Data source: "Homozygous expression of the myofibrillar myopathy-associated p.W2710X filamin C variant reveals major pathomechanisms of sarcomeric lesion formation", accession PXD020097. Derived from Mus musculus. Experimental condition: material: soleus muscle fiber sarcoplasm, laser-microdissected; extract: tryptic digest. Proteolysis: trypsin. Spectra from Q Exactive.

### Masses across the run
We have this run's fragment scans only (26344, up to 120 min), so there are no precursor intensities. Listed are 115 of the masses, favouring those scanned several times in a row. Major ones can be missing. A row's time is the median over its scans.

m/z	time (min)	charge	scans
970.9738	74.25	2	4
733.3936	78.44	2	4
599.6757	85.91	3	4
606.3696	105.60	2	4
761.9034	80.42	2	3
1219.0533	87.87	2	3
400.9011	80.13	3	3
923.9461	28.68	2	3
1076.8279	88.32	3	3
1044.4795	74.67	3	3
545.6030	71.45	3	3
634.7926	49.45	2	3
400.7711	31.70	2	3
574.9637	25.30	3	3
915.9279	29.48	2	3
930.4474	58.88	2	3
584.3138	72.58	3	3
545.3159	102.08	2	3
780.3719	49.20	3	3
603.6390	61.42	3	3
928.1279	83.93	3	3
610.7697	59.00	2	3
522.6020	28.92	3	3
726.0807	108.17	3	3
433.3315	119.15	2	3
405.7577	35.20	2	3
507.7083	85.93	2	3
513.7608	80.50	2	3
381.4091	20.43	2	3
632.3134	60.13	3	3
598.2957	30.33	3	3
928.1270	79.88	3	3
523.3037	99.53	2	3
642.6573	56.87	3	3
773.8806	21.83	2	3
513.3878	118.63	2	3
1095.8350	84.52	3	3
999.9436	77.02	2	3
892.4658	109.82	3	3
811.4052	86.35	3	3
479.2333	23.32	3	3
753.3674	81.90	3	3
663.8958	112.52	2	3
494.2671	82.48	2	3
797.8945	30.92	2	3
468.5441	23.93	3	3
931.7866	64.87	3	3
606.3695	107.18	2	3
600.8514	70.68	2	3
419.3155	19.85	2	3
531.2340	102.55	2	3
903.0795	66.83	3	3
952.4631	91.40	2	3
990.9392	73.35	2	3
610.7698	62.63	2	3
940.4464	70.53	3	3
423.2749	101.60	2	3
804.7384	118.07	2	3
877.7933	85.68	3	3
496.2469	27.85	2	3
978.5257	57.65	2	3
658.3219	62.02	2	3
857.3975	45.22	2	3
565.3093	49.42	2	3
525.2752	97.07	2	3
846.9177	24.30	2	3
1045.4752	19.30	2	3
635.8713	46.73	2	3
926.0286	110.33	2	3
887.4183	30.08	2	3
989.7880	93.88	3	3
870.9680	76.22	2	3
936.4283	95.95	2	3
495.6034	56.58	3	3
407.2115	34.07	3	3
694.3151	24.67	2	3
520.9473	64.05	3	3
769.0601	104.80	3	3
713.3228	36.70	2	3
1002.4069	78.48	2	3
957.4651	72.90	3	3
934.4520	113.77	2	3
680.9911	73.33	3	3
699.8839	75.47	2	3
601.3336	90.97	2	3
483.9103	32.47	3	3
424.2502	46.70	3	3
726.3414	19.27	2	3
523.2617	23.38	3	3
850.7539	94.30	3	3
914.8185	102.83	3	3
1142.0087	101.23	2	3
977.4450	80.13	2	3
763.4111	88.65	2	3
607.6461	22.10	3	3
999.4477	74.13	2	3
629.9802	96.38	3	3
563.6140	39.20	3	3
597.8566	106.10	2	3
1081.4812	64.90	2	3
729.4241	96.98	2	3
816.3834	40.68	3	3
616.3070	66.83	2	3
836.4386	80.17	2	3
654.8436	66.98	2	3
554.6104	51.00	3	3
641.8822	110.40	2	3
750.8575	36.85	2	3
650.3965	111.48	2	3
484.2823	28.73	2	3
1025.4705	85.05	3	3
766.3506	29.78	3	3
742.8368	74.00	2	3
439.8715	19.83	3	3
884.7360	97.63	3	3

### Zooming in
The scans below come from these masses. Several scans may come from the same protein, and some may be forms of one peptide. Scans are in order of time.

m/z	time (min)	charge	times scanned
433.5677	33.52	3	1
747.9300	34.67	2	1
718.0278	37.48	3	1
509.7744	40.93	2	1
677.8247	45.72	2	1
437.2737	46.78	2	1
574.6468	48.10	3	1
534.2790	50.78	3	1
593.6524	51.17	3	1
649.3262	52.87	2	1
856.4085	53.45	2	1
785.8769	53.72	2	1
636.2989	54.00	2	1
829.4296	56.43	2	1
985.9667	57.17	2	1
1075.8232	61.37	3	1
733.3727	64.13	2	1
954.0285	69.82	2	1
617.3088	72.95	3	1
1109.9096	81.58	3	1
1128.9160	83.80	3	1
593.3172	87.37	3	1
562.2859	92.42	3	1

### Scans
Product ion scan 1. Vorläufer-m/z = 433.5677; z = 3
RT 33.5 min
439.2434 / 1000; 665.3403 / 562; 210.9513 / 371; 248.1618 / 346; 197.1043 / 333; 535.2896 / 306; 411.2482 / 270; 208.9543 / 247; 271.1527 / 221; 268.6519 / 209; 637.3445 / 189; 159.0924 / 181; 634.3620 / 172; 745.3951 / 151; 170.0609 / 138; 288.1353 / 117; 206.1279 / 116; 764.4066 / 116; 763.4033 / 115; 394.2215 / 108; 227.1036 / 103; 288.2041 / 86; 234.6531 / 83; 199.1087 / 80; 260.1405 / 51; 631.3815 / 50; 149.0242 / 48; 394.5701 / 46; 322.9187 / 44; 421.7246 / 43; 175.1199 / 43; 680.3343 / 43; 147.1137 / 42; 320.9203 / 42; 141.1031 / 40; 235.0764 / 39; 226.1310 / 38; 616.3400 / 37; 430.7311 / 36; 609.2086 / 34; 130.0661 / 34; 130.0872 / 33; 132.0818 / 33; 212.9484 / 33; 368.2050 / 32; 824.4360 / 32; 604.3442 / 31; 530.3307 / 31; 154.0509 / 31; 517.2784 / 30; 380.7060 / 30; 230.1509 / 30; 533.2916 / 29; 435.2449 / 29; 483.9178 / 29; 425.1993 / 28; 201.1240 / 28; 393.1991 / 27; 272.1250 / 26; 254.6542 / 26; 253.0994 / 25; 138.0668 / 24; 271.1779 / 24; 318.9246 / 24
Interpretation: (+57.02)-GRPAPEVTWTK
Confidence in the match: 0.70
Explained peaks: 439.2434 [b4+], 665.3403 [b6+], 248.1618 [y2+], 535.2896 [y4+], 411.2482 [a4+], 271.1527 [b2+], 268.6519 [b5++], 637.3445 [a6+], 159.0924 [imm W], 634.3620 [y5+], 745.3951 [y6-H2O+], 288.1353 [int TW], 764.4066 [b7+], 763.4033 [y6+], 227.1036 [int PE], 199.1087 [int PE-CO], 260.1405 [b5-NH3++], 421.7246 [y7-H2O++], 147.1137 [y1+], 430.7311 [y7++], 130.0872 [y1-NH3+], 368.2050 [b3+], 517.2784 [y4-H2O+], 230.1509 [y2-H2O+], 201.1240 [int VT]

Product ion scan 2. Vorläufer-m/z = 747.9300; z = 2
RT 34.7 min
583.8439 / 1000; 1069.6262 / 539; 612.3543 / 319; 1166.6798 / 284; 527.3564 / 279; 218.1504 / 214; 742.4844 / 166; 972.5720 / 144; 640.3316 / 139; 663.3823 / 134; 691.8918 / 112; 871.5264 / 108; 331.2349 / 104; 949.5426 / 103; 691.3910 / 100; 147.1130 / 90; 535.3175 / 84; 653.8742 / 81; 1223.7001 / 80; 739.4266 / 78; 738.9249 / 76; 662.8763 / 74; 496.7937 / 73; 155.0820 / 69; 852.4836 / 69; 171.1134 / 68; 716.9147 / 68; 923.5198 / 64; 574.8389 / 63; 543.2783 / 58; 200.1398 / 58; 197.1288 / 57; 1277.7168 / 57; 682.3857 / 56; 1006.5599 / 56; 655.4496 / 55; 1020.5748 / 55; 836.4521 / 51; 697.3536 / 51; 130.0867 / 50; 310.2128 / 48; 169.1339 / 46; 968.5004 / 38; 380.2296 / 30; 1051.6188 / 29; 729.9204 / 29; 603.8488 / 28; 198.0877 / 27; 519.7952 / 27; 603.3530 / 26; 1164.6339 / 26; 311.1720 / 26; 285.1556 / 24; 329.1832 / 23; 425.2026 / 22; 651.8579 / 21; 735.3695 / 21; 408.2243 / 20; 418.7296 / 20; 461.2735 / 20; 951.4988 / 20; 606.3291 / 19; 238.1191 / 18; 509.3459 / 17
Interpretation: IGTGPPTESKPVIAK
Confidence in the match: 0.99
Explained peaks: 583.8439 [y11++], 1069.6262 [y10+], 612.3543 [y12++], 1166.6798 [y11+], 527.3564 [y5+], 218.1504 [y2+], 742.4844 [y7+], 972.5720 [y9+], 640.3316 [int PPTESK], 691.8918 [y14++ isotope], 871.5264 [y8+], 331.2349 [y3+], 691.3910 [y14++], 147.1130 [y1+], 535.3175 [y10++], 653.8742 [y13-H2O++], 1223.7001 [y12+], 739.4266 [precursor-H2O++ isotope], 738.9249 [precursor-H2O++], 662.8763 [y13++], 155.0820 [int GP], 171.1134 [b2+], 574.8389 [y11-H2O++], 543.2783 [int PTESK], 200.1398 [y2-H2O+], 197.1288 [int PV], 1277.7168 [b13+], 682.3857 [y14-H2O++], 655.4496 [y6+], 130.0867 [y1-NH3+], 310.2128 [int PVI], 169.1339 [int PV-CO], 968.5004 [b10+], 1051.6188 [y10-H2O+], 603.3530 [y12-H2O++], 1164.6339 [b12+], 311.1720 [b4-H2O+], 329.1832 [b4+], 425.2026 [int PPTE], 735.3695 [b8-H2O+], 408.2243 [b5-H2O+], 606.3291 [b7-H2O+]

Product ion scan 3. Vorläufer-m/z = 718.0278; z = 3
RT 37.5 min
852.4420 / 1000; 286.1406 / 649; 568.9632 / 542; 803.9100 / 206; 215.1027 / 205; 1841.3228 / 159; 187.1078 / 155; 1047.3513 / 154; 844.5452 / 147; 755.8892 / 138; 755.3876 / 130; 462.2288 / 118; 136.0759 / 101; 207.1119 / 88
Interpretation: DVAYPPGPPSNAH(+57.02)VTDTTKK
Confidence in the match: 0.25
Alternative assignments: DVAYPPGPPSNAHVTDTTK(+57.02)K (confidence 0.05)
The peaks do not settle the modification site.
Explained peaks under the best match: 852.4420 [y16++], 286.1406 [b3+], 803.9100 [y15++], 215.1027 [b2+], 187.1078 [a2+], 755.8892 [y14++ isotope], 755.3876 [y14++], 136.0759 [imm Y]

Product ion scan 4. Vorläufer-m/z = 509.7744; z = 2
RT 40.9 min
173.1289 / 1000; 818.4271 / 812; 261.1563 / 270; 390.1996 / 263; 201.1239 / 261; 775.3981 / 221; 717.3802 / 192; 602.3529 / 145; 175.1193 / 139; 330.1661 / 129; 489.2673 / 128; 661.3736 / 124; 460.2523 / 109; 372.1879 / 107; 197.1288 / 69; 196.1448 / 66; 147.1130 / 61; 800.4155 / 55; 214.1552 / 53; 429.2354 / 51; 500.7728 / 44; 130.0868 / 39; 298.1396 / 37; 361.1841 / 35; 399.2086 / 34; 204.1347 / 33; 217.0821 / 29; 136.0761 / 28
Interpretation: TVTDLVEGGK
Confidence in the match: 0.99
Explained peaks: 173.1289 [a2+], 818.4271 [y8+], 261.1563 [y3+], 390.1996 [y4+], 201.1239 [b2+], 717.3802 [y7+], 602.3529 [y6+], 330.1661 [int TDL], 489.2673 [y5+], 372.1879 [y4-H2O+], 147.1130 [y1+], 800.4155 [y8-H2O+], 429.2354 [int VTDL], 500.7728 [precursor-H2O++], 130.0868 [y1-NH3+], 204.1347 [y2+], 217.0821 [int TD]

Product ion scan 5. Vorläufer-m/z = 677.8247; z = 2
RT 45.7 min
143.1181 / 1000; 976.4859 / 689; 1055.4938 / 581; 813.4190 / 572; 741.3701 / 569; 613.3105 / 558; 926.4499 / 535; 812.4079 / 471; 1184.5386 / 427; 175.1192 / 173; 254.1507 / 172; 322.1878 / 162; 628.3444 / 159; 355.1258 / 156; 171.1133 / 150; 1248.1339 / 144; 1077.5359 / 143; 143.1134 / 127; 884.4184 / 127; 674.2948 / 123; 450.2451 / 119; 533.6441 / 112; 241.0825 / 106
Interpretation: GLEENAQYQFR
Confidence in the match: 0.99
Explained peaks: 143.1181 [a2+], 1055.4938 [y8+], 741.3701 [y5+], 613.3105 [y4+], 926.4499 [y7+], 812.4079 [y6+], 1184.5386 [y9+], 175.1192 [y1+], 322.1878 [y2+], 171.1133 [b2+], 450.2451 [y3+]

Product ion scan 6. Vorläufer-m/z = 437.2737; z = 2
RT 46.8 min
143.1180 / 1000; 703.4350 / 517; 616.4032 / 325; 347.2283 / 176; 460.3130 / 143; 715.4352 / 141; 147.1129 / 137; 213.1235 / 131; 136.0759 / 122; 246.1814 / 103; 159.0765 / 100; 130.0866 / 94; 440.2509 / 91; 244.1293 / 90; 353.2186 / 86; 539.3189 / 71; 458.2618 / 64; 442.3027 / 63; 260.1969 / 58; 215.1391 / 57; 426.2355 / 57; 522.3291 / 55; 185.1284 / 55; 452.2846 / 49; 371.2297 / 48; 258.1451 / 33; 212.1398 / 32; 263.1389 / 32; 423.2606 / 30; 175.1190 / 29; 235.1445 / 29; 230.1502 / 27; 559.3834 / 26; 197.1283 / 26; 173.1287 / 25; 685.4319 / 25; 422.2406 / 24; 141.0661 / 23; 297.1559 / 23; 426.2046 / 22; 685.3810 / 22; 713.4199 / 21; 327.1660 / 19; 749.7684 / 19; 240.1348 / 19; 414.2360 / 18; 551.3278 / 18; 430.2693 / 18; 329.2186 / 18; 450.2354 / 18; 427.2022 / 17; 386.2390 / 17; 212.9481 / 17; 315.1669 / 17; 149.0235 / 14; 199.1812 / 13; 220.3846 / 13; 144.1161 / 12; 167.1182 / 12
Interpretation: (+57.02)-LSGVLTVK
Confidence in the match: 0.85
Explained peaks: 143.1180 [a1+], 703.4350 [y7+], 616.4032 [y6+], 347.2283 [y3+], 460.3130 [y4+], 147.1129 [y1+], 246.1814 [y2+], 130.0866 [y1-NH3+], 244.1293 [int SGV], 442.3027 [y4-H2O+], 215.1391 [int LT], 371.2297 [int GVLT], 258.1451 [b2+], 230.1502 [a2+], 559.3834 [y5+], 197.1283 [int LT-H2O], 297.1559 [b3-H2O+], 240.1348 [b2-H2O+], 414.2360 [b4+], 329.2186 [y3-H2O+], 386.2390 [a4+], 315.1669 [b3+]

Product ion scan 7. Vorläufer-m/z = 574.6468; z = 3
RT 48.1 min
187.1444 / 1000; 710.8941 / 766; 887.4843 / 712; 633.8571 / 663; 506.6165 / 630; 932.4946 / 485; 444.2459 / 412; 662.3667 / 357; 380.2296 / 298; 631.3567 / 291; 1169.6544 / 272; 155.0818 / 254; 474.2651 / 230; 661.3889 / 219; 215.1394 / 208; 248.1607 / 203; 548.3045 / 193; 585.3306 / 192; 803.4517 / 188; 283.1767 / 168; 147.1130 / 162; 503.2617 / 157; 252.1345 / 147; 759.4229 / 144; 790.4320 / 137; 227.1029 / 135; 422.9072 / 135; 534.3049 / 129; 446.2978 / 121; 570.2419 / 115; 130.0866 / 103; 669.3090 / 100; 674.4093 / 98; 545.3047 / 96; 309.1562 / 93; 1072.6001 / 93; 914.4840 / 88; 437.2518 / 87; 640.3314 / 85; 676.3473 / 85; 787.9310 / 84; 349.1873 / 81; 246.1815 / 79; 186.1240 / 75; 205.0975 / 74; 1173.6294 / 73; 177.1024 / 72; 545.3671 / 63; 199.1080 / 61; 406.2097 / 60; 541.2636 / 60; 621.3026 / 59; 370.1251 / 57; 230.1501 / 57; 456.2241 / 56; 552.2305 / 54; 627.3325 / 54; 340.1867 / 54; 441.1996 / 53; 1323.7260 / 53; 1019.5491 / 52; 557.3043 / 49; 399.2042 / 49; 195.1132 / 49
Interpretation: FGPPGPPGKPEISNVTK
Confidence in the match: 0.99
Explained peaks: 710.8941 [y14++], 887.4843 [y8+], 633.8571 [y12++], 506.6165 [y15+++], 932.4946 [b10+], 444.2459 [y8++], 662.3667 [y13++], 380.2296 [int PPGK], 1169.6544 [y11+], 155.0818 [int GP], 474.2651 [y14+++], 661.3889 [y6+], 248.1607 [y2+], 548.3045 [y5+], 585.3306 [y11++], 283.1767 [int PGK], 147.1130 [y1+], 503.2617 [int PPGPPG], 252.1345 [int GPP], 759.4229 [y15++], 790.4320 [y7+], 227.1029 [int PE], 534.3049 [int PGPPGK], 130.0866 [y1-NH3+], 309.1562 [int GPPG], 1072.6001 [y10+], 914.4840 [b10-H2O+], 640.3314 [int PEISNV], 787.9310 [y16++], 349.1873 [int PPGP], 186.1240 [int GK], 205.0975 [b2+], 177.1024 [a2+], 199.1080 [int PE-CO], 406.2097 [int PGPPG], 541.2636 [int PEISN], 230.1501 [y2-H2O+], 456.2241 [b5+], 340.1867 [int PEI], 1323.7260 [y13+], 399.2042 [b4+], 195.1132 [int PP]
Probably co-isolated: TLEEEVTVVK/2 at m/z 573.82, with 215.1394 [b2+], 246.1815 [y2+], 446.2978 [y4+], 545.3671 [y5+], 674.4093 [y6+], 803.4517 [y7+]

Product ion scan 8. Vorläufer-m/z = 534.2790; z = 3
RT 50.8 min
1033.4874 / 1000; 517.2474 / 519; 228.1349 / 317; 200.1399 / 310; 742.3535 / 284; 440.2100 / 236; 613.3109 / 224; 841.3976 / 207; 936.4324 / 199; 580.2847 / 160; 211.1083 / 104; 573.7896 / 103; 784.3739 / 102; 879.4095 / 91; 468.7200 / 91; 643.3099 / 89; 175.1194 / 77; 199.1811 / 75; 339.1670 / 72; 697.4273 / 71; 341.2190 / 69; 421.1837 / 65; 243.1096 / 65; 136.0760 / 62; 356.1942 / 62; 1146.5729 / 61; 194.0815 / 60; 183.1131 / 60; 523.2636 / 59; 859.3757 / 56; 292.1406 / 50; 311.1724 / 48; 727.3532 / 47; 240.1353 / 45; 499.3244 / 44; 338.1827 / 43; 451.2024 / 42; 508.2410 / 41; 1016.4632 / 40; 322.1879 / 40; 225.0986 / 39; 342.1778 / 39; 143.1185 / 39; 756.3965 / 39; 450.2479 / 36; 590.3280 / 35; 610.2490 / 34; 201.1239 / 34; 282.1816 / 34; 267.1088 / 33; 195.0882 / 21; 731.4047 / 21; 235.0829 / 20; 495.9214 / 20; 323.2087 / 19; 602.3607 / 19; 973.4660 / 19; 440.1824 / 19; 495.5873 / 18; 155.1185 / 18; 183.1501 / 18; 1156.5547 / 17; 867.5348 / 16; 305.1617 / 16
Interpretation: VQNLLPGHEYQFR
Confidence in the match: 0.99
Explained peaks: 1033.4874 [y8+], 517.2474 [y8++], 228.1349 [b2+], 200.1399 [a2+], 742.3535 [y5+], 440.2100 [y6++], 613.3109 [y4+], 936.4324 [y7+], 211.1083 [b2-NH3+], 573.7896 [y9++], 879.4095 [y6+], 468.7200 [y7++], 175.1194 [y1+], 341.2190 [int NLL], 421.1837 [int PGHE], 243.1096 [int QN], 136.0760 [imm Y], 356.1942 [int QNL], 1146.5729 [y9+], 292.1406 [int PGH], 508.2410 [y8-H2O++], 1016.4632 [y8-NH3+], 322.1879 [y2+], 342.1778 [b3+], 450.2479 [y3+], 267.1088 [int HE], 195.0882 [int GH], 305.1617 [y2-NH3+]

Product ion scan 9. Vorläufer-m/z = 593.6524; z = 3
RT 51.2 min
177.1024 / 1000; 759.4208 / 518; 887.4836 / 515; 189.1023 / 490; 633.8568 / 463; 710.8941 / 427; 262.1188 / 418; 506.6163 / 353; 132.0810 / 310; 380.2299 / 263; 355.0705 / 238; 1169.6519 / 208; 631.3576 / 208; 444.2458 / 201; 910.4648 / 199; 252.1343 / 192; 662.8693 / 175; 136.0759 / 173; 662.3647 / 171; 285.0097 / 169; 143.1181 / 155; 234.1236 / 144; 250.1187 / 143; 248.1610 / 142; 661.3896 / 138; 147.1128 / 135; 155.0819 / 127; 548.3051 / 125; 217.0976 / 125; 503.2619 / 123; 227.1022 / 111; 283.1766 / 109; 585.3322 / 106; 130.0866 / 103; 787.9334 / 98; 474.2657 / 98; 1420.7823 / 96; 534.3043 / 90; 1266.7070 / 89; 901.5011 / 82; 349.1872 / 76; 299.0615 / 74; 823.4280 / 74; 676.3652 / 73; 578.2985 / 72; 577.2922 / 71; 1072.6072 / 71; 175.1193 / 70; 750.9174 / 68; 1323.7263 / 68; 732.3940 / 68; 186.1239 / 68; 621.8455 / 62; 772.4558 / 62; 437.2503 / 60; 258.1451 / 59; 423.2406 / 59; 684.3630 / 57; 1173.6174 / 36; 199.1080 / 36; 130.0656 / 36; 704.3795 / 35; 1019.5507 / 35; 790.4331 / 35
Relative to scan 7, the neutral mass is about 57.02 Da heavier. Shared peaks include that scan's y12++, y13+, y13++, y14++, y14+++, y15++, y15+++ and y16++. Shifted by that mass: scan 7's b2+ to 262.1188.
Interpretation: (+57.02)-FGPPGPPGKPEISNVTK
Confidence in the match: 0.85
Explained peaks: 177.1024 [a1+], 759.4208 [y15++], 887.4836 [y8+], 633.8568 [y12++], 710.8941 [y14++], 262.1188 [b2+], 506.6163 [y15+++], 380.2299 [int PPGK], 1169.6519 [y11+], 444.2458 [y8++], 252.1343 [int GPP], 662.8693 [y13++ isotope], 662.3647 [y13++], 234.1236 [a2+], 248.1610 [y2+], 661.3896 [y6+], 147.1128 [y1+], 155.0819 [int GP], 548.3051 [y5+], 503.2619 [int PPGPPG], 227.1022 [int PE], 283.1766 [int PGK], 585.3322 [y11++], 130.0866 [y1-NH3+], 787.9334 [y16++], 474.2657 [y14+++], 1420.7823 [y14+], 534.3043 [int PGPPGK], 1266.7070 [y12+], 349.1872 [int PPGP], 1072.6072 [y10+], 1323.7263 [y13+], 186.1239 [int GK], 199.1080 [int PE-CO], 790.4331 [y7+]

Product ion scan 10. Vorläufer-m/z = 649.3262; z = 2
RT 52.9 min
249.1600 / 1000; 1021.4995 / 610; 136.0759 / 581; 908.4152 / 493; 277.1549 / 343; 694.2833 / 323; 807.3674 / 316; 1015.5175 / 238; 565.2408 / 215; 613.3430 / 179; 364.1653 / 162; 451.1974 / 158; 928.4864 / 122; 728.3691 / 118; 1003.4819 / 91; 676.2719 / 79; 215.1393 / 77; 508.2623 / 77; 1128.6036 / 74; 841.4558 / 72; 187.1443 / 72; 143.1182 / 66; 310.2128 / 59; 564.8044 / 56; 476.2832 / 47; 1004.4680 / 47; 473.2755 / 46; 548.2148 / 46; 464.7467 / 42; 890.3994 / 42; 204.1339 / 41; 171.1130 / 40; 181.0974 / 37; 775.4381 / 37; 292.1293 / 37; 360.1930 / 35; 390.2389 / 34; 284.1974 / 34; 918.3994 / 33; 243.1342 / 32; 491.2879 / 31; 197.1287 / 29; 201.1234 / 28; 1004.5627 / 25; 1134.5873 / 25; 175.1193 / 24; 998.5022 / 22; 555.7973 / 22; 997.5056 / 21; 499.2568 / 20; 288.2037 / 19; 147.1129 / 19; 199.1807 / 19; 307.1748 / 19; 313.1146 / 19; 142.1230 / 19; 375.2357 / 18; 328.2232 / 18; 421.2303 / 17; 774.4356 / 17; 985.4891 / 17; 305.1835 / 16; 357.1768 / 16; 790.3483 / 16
Interpretation: YILTLENSC(+57.02)GK
Confidence in the match: 0.99
Explained peaks: 249.1600 [a2+], 1021.4995 [y9+], 136.0759 [imm Y], 908.4152 [y8+], 277.1549 [b2+], 694.2833 [y6+], 807.3674 [y7+], 565.2408 [y5+], 364.1653 [y3+], 451.1974 [y4+], 1003.4819 [y9-H2O+], 676.2719 [y6-H2O+], 215.1393 [int LT], 187.1443 [int LT-CO], 310.2128 [int ILT-H2O], 1004.4680 [y9-NH3+], 473.2755 [b4-H2O+], 548.2148 [y5-NH3+], 890.3994 [y8-H2O+], 204.1339 [y2+], 390.2389 [b3+], 243.1342 [int LE], 491.2879 [b4+], 197.1287 [int LT-H2O], 1134.5873 [y10+], 147.1129 [y1+], 328.2232 [int ILT], 357.1768 [int LEN], 790.3483 [y7-NH3+]
Probably co-isolated: GLLSSLDHTSIR/2 at m/z 649.86, with 171.1130 [b2+], 175.1193 [y1+], 284.1974 [b3+], 288.2037 [y2+], 375.2357 [y3+], 476.2832 [y4+], 613.3430 [y5+], 728.3691 [y6+], 841.4558 [y7+], 928.4864 [y8+], 1015.5175 [y9+], 1128.6036 [y10+]

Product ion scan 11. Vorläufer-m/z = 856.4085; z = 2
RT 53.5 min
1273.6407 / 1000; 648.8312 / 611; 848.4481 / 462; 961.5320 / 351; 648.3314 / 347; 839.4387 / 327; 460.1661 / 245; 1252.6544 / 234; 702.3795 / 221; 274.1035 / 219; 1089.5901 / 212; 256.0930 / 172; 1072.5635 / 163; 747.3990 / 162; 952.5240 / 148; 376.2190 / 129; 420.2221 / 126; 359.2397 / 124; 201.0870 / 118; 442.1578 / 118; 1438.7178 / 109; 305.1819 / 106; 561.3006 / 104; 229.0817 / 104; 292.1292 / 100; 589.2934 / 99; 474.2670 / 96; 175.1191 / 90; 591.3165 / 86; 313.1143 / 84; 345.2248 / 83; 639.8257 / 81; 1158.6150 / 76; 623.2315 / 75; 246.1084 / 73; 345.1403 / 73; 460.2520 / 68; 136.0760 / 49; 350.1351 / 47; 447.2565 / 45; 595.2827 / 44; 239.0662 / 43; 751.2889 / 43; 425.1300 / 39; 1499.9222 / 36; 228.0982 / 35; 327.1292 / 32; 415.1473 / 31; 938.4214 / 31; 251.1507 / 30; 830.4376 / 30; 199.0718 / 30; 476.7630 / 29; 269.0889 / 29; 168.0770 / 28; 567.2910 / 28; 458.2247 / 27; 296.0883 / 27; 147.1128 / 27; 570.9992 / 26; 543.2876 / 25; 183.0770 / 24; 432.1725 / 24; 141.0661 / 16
Interpretation: (+57.02)-DTGEYQLTVSNAAGTK
Confidence in the match: 0.65
Alternative assignments: D(+57.02)TGEYQLTVSNAAGTK (confidence 0.05)
The peaks do not settle the modification site.
Explained peaks under the best match: 848.4481 [y9+], 961.5320 [y10+], 648.3314 [y7+], 460.1661 [b4+], 1252.6544 [y12+], 274.1035 [b2+], 1089.5901 [y11+], 256.0930 [b2-H2O+], 1072.5635 [y11-NH3+], 747.3990 [y8+], 376.2190 [y4+], 442.1578 [b4-H2O+], 1438.7178 [y14+], 305.1819 [y3+], 561.3006 [y6+], 292.1292 [int YQ], 313.1143 [b3-H2O+], 623.2315 [b5+], 246.1084 [a2+], 136.0760 [imm Y], 350.1351 [int GEY], 447.2565 [y5+], 751.2889 [b6+], 830.4376 [y9-H2O+], 147.1128 [y1+], 543.2876 [y6-H2O+], 432.1725 [a4+]

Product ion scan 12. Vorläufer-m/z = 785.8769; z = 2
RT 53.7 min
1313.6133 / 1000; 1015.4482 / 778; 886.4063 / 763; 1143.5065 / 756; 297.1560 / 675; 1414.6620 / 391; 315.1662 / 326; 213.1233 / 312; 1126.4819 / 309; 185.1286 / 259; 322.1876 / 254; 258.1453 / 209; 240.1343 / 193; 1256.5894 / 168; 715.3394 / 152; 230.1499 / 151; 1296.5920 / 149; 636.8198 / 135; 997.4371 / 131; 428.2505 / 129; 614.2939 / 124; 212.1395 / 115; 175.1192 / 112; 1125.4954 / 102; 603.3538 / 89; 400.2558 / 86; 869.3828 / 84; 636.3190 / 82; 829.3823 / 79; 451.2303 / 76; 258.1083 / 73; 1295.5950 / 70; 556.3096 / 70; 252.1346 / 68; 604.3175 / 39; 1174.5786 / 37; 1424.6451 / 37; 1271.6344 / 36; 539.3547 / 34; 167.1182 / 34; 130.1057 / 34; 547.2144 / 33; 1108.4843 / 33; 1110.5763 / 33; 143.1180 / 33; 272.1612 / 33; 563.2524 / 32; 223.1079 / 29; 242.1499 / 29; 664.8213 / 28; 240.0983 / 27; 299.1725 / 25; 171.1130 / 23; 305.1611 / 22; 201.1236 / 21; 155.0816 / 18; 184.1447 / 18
Interpretation: (+57.02)-VTGLQEGNTYEFR
Confidence in the match: 0.85
Explained peaks: 1313.6133 [y11+], 1015.4482 [y8+], 886.4063 [y7+], 1143.5065 [y9+], 297.1560 [b3-H2O+], 1414.6620 [y12+], 315.1662 [b3+], 1126.4819 [y9-NH3+], 322.1876 [y2+], 258.1453 [b2+], 240.1343 [b2-H2O+], 1256.5894 [y10+], 715.3394 [y5+], 230.1499 [a2+], 1296.5920 [y11-NH3+], 997.4371 [y8-H2O+], 428.2505 [b4+], 614.2939 [y4+], 175.1192 [y1+], 1125.4954 [y9-H2O+], 400.2558 [a4+], 869.3828 [y7-NH3+], 829.3823 [y6+], 451.2303 [y3+], 258.1083 [int QE], 1295.5950 [y11-H2O+], 556.3096 [b5+], 143.1180 [int GL-CO], 272.1612 [int TGL], 563.2524 [y9-H2O++], 242.1499 [int LQ], 240.0983 [int QE-H2O], 299.1725 [int GLQ], 171.1130 [int GL], 305.1611 [y2-NH3+]

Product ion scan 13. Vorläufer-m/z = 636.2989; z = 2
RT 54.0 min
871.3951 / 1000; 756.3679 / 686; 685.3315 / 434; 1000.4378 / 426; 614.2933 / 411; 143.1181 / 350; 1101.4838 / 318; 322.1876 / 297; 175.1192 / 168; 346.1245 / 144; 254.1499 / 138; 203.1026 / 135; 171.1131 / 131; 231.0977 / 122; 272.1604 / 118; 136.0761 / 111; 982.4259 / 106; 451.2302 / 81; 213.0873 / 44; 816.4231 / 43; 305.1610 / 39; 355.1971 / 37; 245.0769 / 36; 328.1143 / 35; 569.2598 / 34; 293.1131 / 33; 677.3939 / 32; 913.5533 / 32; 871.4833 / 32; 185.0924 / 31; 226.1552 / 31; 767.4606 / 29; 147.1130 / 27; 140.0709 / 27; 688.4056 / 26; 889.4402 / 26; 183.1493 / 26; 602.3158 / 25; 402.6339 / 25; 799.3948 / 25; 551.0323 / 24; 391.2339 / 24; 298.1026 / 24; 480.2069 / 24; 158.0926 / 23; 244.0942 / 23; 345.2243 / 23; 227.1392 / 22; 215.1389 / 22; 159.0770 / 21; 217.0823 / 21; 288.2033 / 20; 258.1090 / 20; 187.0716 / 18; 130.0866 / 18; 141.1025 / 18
Interpretation: GLTEDAAYEFR
Confidence in the match: 0.99
Explained peaks: 871.3951 [y7+], 756.3679 [y6+], 685.3315 [y5+], 1000.4378 [y8+], 614.2933 [y4+], 143.1181 [a2+], 1101.4838 [y9+], 322.1876 [y2+], 175.1192 [y1+], 346.1245 [int TED], 254.1499 [b3-H2O+], 203.1026 [int TE-CO], 171.1131 [b2+], 231.0977 [int TE], 272.1604 [b3+], 136.0761 [imm Y], 982.4259 [y8-H2O+], 451.2302 [y3+], 213.0873 [int TE-H2O], 305.1610 [y2-NH3+], 245.0769 [int ED], 328.1143 [int TED-H2O], 569.2598 [b6-H2O+], 293.1131 [int YE], 158.0926 [y1-NH3+], 215.1389 [int LT], 159.0770 [int DA-CO], 217.0823 [int ED-CO], 258.1090 [int DAA], 187.0716 [int DA]

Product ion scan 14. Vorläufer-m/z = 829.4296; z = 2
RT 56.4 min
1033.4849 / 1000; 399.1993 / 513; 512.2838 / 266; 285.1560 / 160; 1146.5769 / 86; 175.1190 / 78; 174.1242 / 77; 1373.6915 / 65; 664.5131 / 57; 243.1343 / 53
Interpretation: (+57.02)-VQNLLPGHEYQFR
Confidence in the match: 0.40
Explained peaks: 1033.4849 [y8+], 399.1993 [b3+], 512.2838 [b4+], 285.1560 [b2+], 1146.5769 [y9+], 175.1190 [y1+], 1373.6915 [y11+]

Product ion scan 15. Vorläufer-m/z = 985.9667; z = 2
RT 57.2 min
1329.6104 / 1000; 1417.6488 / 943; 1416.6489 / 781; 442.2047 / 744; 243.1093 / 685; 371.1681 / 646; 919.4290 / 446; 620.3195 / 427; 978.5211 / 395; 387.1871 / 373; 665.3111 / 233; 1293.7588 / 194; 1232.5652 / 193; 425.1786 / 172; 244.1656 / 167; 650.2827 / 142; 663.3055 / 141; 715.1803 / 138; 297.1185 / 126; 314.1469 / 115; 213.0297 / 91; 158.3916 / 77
Interpretation: (+57.02)-NAAGAISPPSEPSDAITC(+57.02)R
Confidence in the match: 0.65
Explained peaks: 1329.6104 [y12+], 1417.6488 [y13+ isotope], 1416.6489 [y13+], 442.2047 [b5+], 243.1093 [b2+], 371.1681 [b4+], 919.4290 [y8+], 620.3195 [y5+], 387.1871 [int SDAI], 665.3111 [y12++], 1232.5652 [y11+], 425.1786 [b5-NH3+], 297.1185 [b3-NH3+], 314.1469 [b3+]

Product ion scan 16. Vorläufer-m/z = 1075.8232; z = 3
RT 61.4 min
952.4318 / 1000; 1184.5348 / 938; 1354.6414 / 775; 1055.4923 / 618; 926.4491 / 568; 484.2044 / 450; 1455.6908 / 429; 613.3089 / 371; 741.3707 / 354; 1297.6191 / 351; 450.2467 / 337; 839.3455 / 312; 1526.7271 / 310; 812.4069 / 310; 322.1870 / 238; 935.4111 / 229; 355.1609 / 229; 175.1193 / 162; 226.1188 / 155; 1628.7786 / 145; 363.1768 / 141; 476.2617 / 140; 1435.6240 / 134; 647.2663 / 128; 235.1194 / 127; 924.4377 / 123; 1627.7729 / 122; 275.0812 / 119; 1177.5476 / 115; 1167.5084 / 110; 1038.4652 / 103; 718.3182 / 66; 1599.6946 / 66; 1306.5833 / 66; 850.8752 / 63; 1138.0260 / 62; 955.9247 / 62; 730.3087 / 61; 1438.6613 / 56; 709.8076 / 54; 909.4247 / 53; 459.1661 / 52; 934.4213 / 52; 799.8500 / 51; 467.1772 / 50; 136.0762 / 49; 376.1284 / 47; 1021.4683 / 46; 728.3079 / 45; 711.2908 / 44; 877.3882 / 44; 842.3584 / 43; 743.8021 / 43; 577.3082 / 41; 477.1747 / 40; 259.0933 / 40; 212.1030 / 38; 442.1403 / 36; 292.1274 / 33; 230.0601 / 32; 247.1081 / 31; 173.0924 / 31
Against scan 5, the neutral mass is about 1870.81 Da heavier. Recurring here: scan 5's y2+, y3+, y4+, y5+, y6+, y7+, y8+ and y9+.
Interpretation: C(+57.02)NTTPHQIPQEEYTATGLEENAQYQFR
Confidence in the match: 0.99
Explained peaks: 952.4318 [b8+], 1184.5348 [y9+], 1354.6414 [y11+], 1055.4923 [y8+], 926.4491 [y7+], 484.2044 [int PQEE], 1455.6908 [y12+], 613.3089 [y4+], 741.3707 [y5+], 1297.6191 [y10+], 450.2467 [y3+], 839.3455 [b7+], 1526.7271 [y13+], 812.4069 [y6+], 322.1870 [y2+], 935.4111 [b8-NH3+], 355.1609 [int PQE], 175.1193 [y1+], 226.1188 [int PQ], 1628.7786 [y14+ isotope], 363.1768 [int PHQ], 476.2617 [int PHQI], 1435.6240 [b12+], 647.2663 [int PQEEY], 235.1194 [int PH], 924.4377 [a8+], 1627.7729 [y14+], 275.0812 [b2+], 1177.5476 [b10+], 1167.5084 [y9-NH3+], 1038.4652 [y8-NH3+], 718.3182 [b12++], 1306.5833 [b11+], 955.9247 [b17-H2O++], 1438.6613 [y12-NH3+], 709.8076 [b12-NH3++], 909.4247 [y7-NH3+], 459.1661 [b4-H2O+], 934.4213 [b8-H2O+], 799.8500 [b13++], 136.0762 [imm Y], 376.1284 [b3+], 1021.4683 [b18++], 711.2908 [b6+], 477.1747 [b4+], 259.0933 [int EE], 292.1274 [int QY], 173.0924 [int TA]

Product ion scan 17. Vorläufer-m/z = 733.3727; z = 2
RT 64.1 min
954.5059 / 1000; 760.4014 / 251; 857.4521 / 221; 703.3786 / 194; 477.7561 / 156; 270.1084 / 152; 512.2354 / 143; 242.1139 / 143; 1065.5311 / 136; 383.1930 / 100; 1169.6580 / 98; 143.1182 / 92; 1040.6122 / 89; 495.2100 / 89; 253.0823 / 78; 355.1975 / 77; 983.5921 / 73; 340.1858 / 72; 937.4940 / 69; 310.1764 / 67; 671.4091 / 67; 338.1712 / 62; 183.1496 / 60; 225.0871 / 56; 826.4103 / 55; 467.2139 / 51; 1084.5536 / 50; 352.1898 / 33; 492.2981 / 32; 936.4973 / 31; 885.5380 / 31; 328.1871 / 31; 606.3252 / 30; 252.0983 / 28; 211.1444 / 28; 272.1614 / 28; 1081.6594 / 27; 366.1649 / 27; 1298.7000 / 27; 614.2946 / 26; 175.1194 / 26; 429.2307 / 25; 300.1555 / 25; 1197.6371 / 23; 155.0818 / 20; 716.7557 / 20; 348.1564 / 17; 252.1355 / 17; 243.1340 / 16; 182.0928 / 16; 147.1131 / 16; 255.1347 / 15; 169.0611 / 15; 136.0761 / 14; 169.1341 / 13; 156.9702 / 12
Interpretation: (+57.02)-DPIEPPGPPTNFK
Confidence in the match: 0.65
Alternative assignments: D(+57.02)PIEPPGPPTNFK (confidence 0.05)
The peaks do not settle the modification site.
Explained peaks under the best match: 954.5059 [y9+], 760.4014 [y7+], 857.4521 [y8+], 703.3786 [y6+], 477.7561 [y9++], 270.1084 [b2+], 512.2354 [b4+], 242.1139 [a2+], 1065.5311 [y10-H2O+], 383.1930 [b3+], 355.1975 [a3+], 340.1858 [int PIE], 183.1496 [int PI-CO], 352.1898 [y6++], 936.4973 [y9-H2O+], 606.3252 [y5+], 252.0983 [b2-H2O+], 211.1444 [int PI], 429.2307 [y8++], 155.0818 [int PG], 252.1355 [int PPG], 243.1340 [int IE], 147.1131 [y1+]

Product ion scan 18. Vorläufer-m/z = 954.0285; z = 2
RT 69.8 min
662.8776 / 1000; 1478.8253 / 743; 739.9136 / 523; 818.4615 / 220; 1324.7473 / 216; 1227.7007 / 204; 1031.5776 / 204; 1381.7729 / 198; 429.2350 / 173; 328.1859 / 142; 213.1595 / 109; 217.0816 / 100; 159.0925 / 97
Interpretation: VLDTPGPPVNVTVK(+27.99)EVSK
Confidence in the match: 0.35
Explained peaks: 662.8776 [y12++], 1478.8253 [y14+], 739.9136 [y14++], 818.4615 [y7+], 1324.7473 [y12+], 1227.7007 [y11+], 1031.5776 [y9+], 1381.7729 [y13+], 429.2350 [b4+], 328.1859 [b3+], 213.1595 [b2+], 217.0816 [int DT]

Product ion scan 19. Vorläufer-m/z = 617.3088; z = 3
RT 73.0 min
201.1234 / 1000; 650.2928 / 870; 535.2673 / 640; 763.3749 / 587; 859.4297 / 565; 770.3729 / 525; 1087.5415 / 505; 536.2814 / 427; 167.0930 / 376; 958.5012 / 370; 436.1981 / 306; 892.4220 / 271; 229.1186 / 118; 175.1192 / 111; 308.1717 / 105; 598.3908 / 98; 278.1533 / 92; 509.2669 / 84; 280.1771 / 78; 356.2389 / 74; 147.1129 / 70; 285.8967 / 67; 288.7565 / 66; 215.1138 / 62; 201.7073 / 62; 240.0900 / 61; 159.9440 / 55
Interpretation: DILH(+57.02)PPEVELDVTC(+57.02)R
Confidence in the match: 0.65
Alternative assignments: (+57.02)-DILHPPEVELDVTC(+57.02)R (confidence 0.05)
The peaks do not settle the modification site.
Explained peaks under the best match: 201.1234 [a2+], 650.2928 [y5+], 535.2673 [y4+], 763.3749 [y6+], 859.4297 [b7+], 1087.5415 [b9+], 536.2814 [b4+], 958.5012 [b8+], 436.1981 [y3+], 892.4220 [y7+], 229.1186 [b2+], 175.1192 [y1+], 308.1717 [int LH(+57.02)], 280.1771 [int LH(+57.02)-CO]

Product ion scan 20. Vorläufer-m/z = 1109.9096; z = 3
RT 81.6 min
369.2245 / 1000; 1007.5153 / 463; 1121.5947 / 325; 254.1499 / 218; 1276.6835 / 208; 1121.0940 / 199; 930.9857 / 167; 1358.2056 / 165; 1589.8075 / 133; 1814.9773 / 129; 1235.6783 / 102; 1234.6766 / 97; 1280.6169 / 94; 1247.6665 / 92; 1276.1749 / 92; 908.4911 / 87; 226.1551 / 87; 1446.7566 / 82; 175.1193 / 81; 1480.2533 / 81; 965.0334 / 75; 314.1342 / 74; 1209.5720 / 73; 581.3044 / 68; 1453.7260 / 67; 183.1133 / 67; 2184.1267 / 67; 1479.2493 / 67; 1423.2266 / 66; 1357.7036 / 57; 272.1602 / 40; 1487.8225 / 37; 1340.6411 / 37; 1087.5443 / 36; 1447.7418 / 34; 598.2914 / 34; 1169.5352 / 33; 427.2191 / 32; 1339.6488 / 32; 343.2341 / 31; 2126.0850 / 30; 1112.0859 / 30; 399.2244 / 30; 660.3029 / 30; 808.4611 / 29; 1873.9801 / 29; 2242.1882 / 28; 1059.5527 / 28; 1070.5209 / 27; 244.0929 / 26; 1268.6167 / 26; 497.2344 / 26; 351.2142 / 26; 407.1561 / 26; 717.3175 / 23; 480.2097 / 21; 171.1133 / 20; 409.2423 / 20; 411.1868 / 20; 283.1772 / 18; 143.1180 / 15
Interpretation: VTAVNEYGPGVPTDIPKPVLASDPLSEPDPPR
Confidence in the match: 0.90
Explained peaks: 369.2245 [y3+], 1007.5153 [y9+], 1121.5947 [y21++ isotope], 254.1499 [b3-H2O+], 1276.6835 [y25++ isotope], 1121.0940 [y21++], 1358.2056 [y26++ isotope], 1589.8075 [y15+], 1814.9773 [y17+], 1280.6169 [y12+], 1247.6665 [y24++], 1276.1749 [y25++], 226.1551 [int PK], 175.1193 [y1+], 1480.2533 [b29++], 314.1342 [int PTD], 1209.5720 [y11+], 581.3044 [y5+], 183.1133 [b2-H2O+], 1479.2493 [y28++], 1357.7036 [y26++], 272.1602 [b3+], 1087.5443 [b11+], 427.2191 [int PTDI], 1112.0859 [y21-H2O++], 1059.5527 [a11+], 1070.5209 [b11-NH3+], 244.0929 [int NE], 1268.6167 [b13-NH3+], 351.2142 [y3-H2O+], 407.1561 [int NEY], 171.1133 [int AV], 143.1180 [int AV-CO]

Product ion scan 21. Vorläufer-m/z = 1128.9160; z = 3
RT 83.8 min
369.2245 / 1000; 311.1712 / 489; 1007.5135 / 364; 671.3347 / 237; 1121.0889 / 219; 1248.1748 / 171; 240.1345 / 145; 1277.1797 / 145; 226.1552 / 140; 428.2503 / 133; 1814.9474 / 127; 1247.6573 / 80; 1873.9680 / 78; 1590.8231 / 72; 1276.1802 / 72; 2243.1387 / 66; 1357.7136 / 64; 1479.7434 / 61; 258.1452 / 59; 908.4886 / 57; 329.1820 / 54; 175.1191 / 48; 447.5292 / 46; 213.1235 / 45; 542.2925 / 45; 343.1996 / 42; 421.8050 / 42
Interpretation: (+57.02)-VTAVNEYGPGVPTDIPKPVLASDPLSEPDPPR
Confidence in the match: 0.40
Explained peaks: 369.2245 [y3+], 311.1712 [b3-H2O+], 1007.5135 [y9+], 671.3347 [b6+], 1121.0889 [y21++], 240.1345 [b2-H2O+], 226.1552 [int PK], 428.2503 [b4+], 1814.9474 [y17+], 1247.6573 [y24++], 1276.1802 [y25++], 1357.7136 [y26++], 258.1452 [b2+], 329.1820 [b3+], 175.1191 [y1+], 542.2925 [b5+]

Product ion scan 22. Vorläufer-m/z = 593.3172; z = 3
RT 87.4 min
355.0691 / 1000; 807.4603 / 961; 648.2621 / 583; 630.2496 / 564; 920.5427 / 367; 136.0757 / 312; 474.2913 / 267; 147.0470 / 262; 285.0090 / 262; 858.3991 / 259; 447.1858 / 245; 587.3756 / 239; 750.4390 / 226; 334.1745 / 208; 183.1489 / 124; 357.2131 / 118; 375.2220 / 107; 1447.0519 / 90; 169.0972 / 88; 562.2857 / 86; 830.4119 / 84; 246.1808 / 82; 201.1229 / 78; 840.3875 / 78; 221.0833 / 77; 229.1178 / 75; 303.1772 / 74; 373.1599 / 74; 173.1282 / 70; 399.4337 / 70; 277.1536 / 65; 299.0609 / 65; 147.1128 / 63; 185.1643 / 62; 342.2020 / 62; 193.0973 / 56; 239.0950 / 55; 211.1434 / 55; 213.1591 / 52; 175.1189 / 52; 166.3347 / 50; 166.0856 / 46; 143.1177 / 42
Interpretation: PAYDGGSPIIGYLVEVK
Confidence in the match: 0.99
Explained peaks: 807.4603 [y7+], 648.2621 [b7+], 630.2496 [b7-H2O+], 920.5427 [y8+], 136.0757 [imm Y], 474.2913 [y4+], 858.3991 [b9+], 447.1858 [b4+], 587.3756 [y5+], 750.4390 [y6+], 334.1745 [int IGY], 183.1489 [int PI-CO], 357.2131 [y3-H2O+], 375.2220 [y3+], 169.0972 [b2+], 246.1808 [y2+], 201.1229 [int VE-CO], 840.3875 [b9-H2O+], 229.1178 [int VE], 277.1536 [int YL], 147.1128 [y1+], 185.1643 [int LV-CO], 342.2020 [int LVE], 211.1434 [int PI], 213.1591 [int LV]

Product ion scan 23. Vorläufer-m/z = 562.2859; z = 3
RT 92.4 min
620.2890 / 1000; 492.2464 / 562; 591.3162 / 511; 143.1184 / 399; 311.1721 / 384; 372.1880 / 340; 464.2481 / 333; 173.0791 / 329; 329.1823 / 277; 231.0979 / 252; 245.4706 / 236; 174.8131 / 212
Interpretation: (+57.02)-ITGYVVDFLTEENK
Confidence in the match: 0.40
Explained peaks: 620.2890 [y5+], 492.2464 [b4+], 591.3162 [b5+], 143.1184 [a1+], 311.1721 [b3-H2O+], 372.1880 [y3-H2O+], 464.2481 [a4+], 329.1823 [b3+], 231.0979 [int TE]

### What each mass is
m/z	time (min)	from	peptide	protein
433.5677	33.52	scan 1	(+57.02)-GRPAPEVTWTK (uncertain)	Ttn, if the peptide is right
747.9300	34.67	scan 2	IGTGPPTESKPVIAK	Ttn
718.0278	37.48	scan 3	DVAYPPGPPSNAH(+57.02)VTDTTKK (only a guess)	Ttn, if the peptide is right
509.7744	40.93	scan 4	TVTDLVEGGK	Ttn
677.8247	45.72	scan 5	GLEENAQYQFR	Ttn
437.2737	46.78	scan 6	(+57.02)-LSGVLTVK	Ttn
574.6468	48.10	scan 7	FGPPGPPGKPEISNVTK	Ttn
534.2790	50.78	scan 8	VQNLLPGHEYQFR	Ttn
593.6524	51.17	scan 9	(+57.02)-FGPPGPPGKPEISNVTK	Ttn
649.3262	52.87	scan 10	YILTLENSC(+57.02)GK	Ttn
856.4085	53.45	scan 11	(+57.02)-DTGEYQLTVSNAAGTK (uncertain)	Ttn, if the peptide is right
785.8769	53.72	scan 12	(+57.02)-VTGLQEGNTYEFR	Ttn
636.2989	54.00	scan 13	GLTEDAAYEFR	Ttn
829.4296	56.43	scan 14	(+57.02)-VQNLLPGHEYQFR (only a guess)	Ttn, if the peptide is right
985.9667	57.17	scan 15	(+57.02)-NAAGAISPPSEPSDAITC(+57.02)R (uncertain)	Ttn, if the peptide is right
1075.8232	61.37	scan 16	C(+57.02)NTTPHQIPQEEYTATGLEENAQYQFR	Ttn
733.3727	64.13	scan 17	(+57.02)-DPIEPPGPPTNFK (uncertain)	Ttn, if the peptide is right
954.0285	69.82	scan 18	VLDTPGPPVNVTVK(+27.99)EVSK (only a guess)	Ttn, if the peptide is right
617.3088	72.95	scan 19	DILH(+57.02)PPEVELDVTC(+57.02)R (uncertain)	Ttn, if the peptide is right
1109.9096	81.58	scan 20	VTAVNEYGPGVPTDIPKPVLASDPLSEPDPPR	Ttn
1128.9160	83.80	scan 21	(+57.02)-VTAVNEYGPGVPTDIPKPVLASDPLSEPDPPR (only a guess)	Ttn, if the peptide is right
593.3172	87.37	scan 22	PAYDGGSPIIGYLVEVK	Ttn
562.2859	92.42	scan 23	(+57.02)-ITGYVVDFLTEENK (only a guess)	Ttn, if the peptide is right

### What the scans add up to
- Scans 2, 4, 5, 6, 7, 8, 9, 10, 12, 13, 16, 20 and 22: 12 peptides of Titin (Ttn, A2ASS6). These scans cover residues 19996-20003, 20165-20179, 20246-20258, 20561-20592, 21028-21054, 21401-21417, 21553-21563, 22123-22132, 22358-22374, 22422-22434 and 23209-23219 of its 35213 residues. Scans 1, 3, 11, 14, 15, 17, 18, 19, 21 and 23 may belong here too.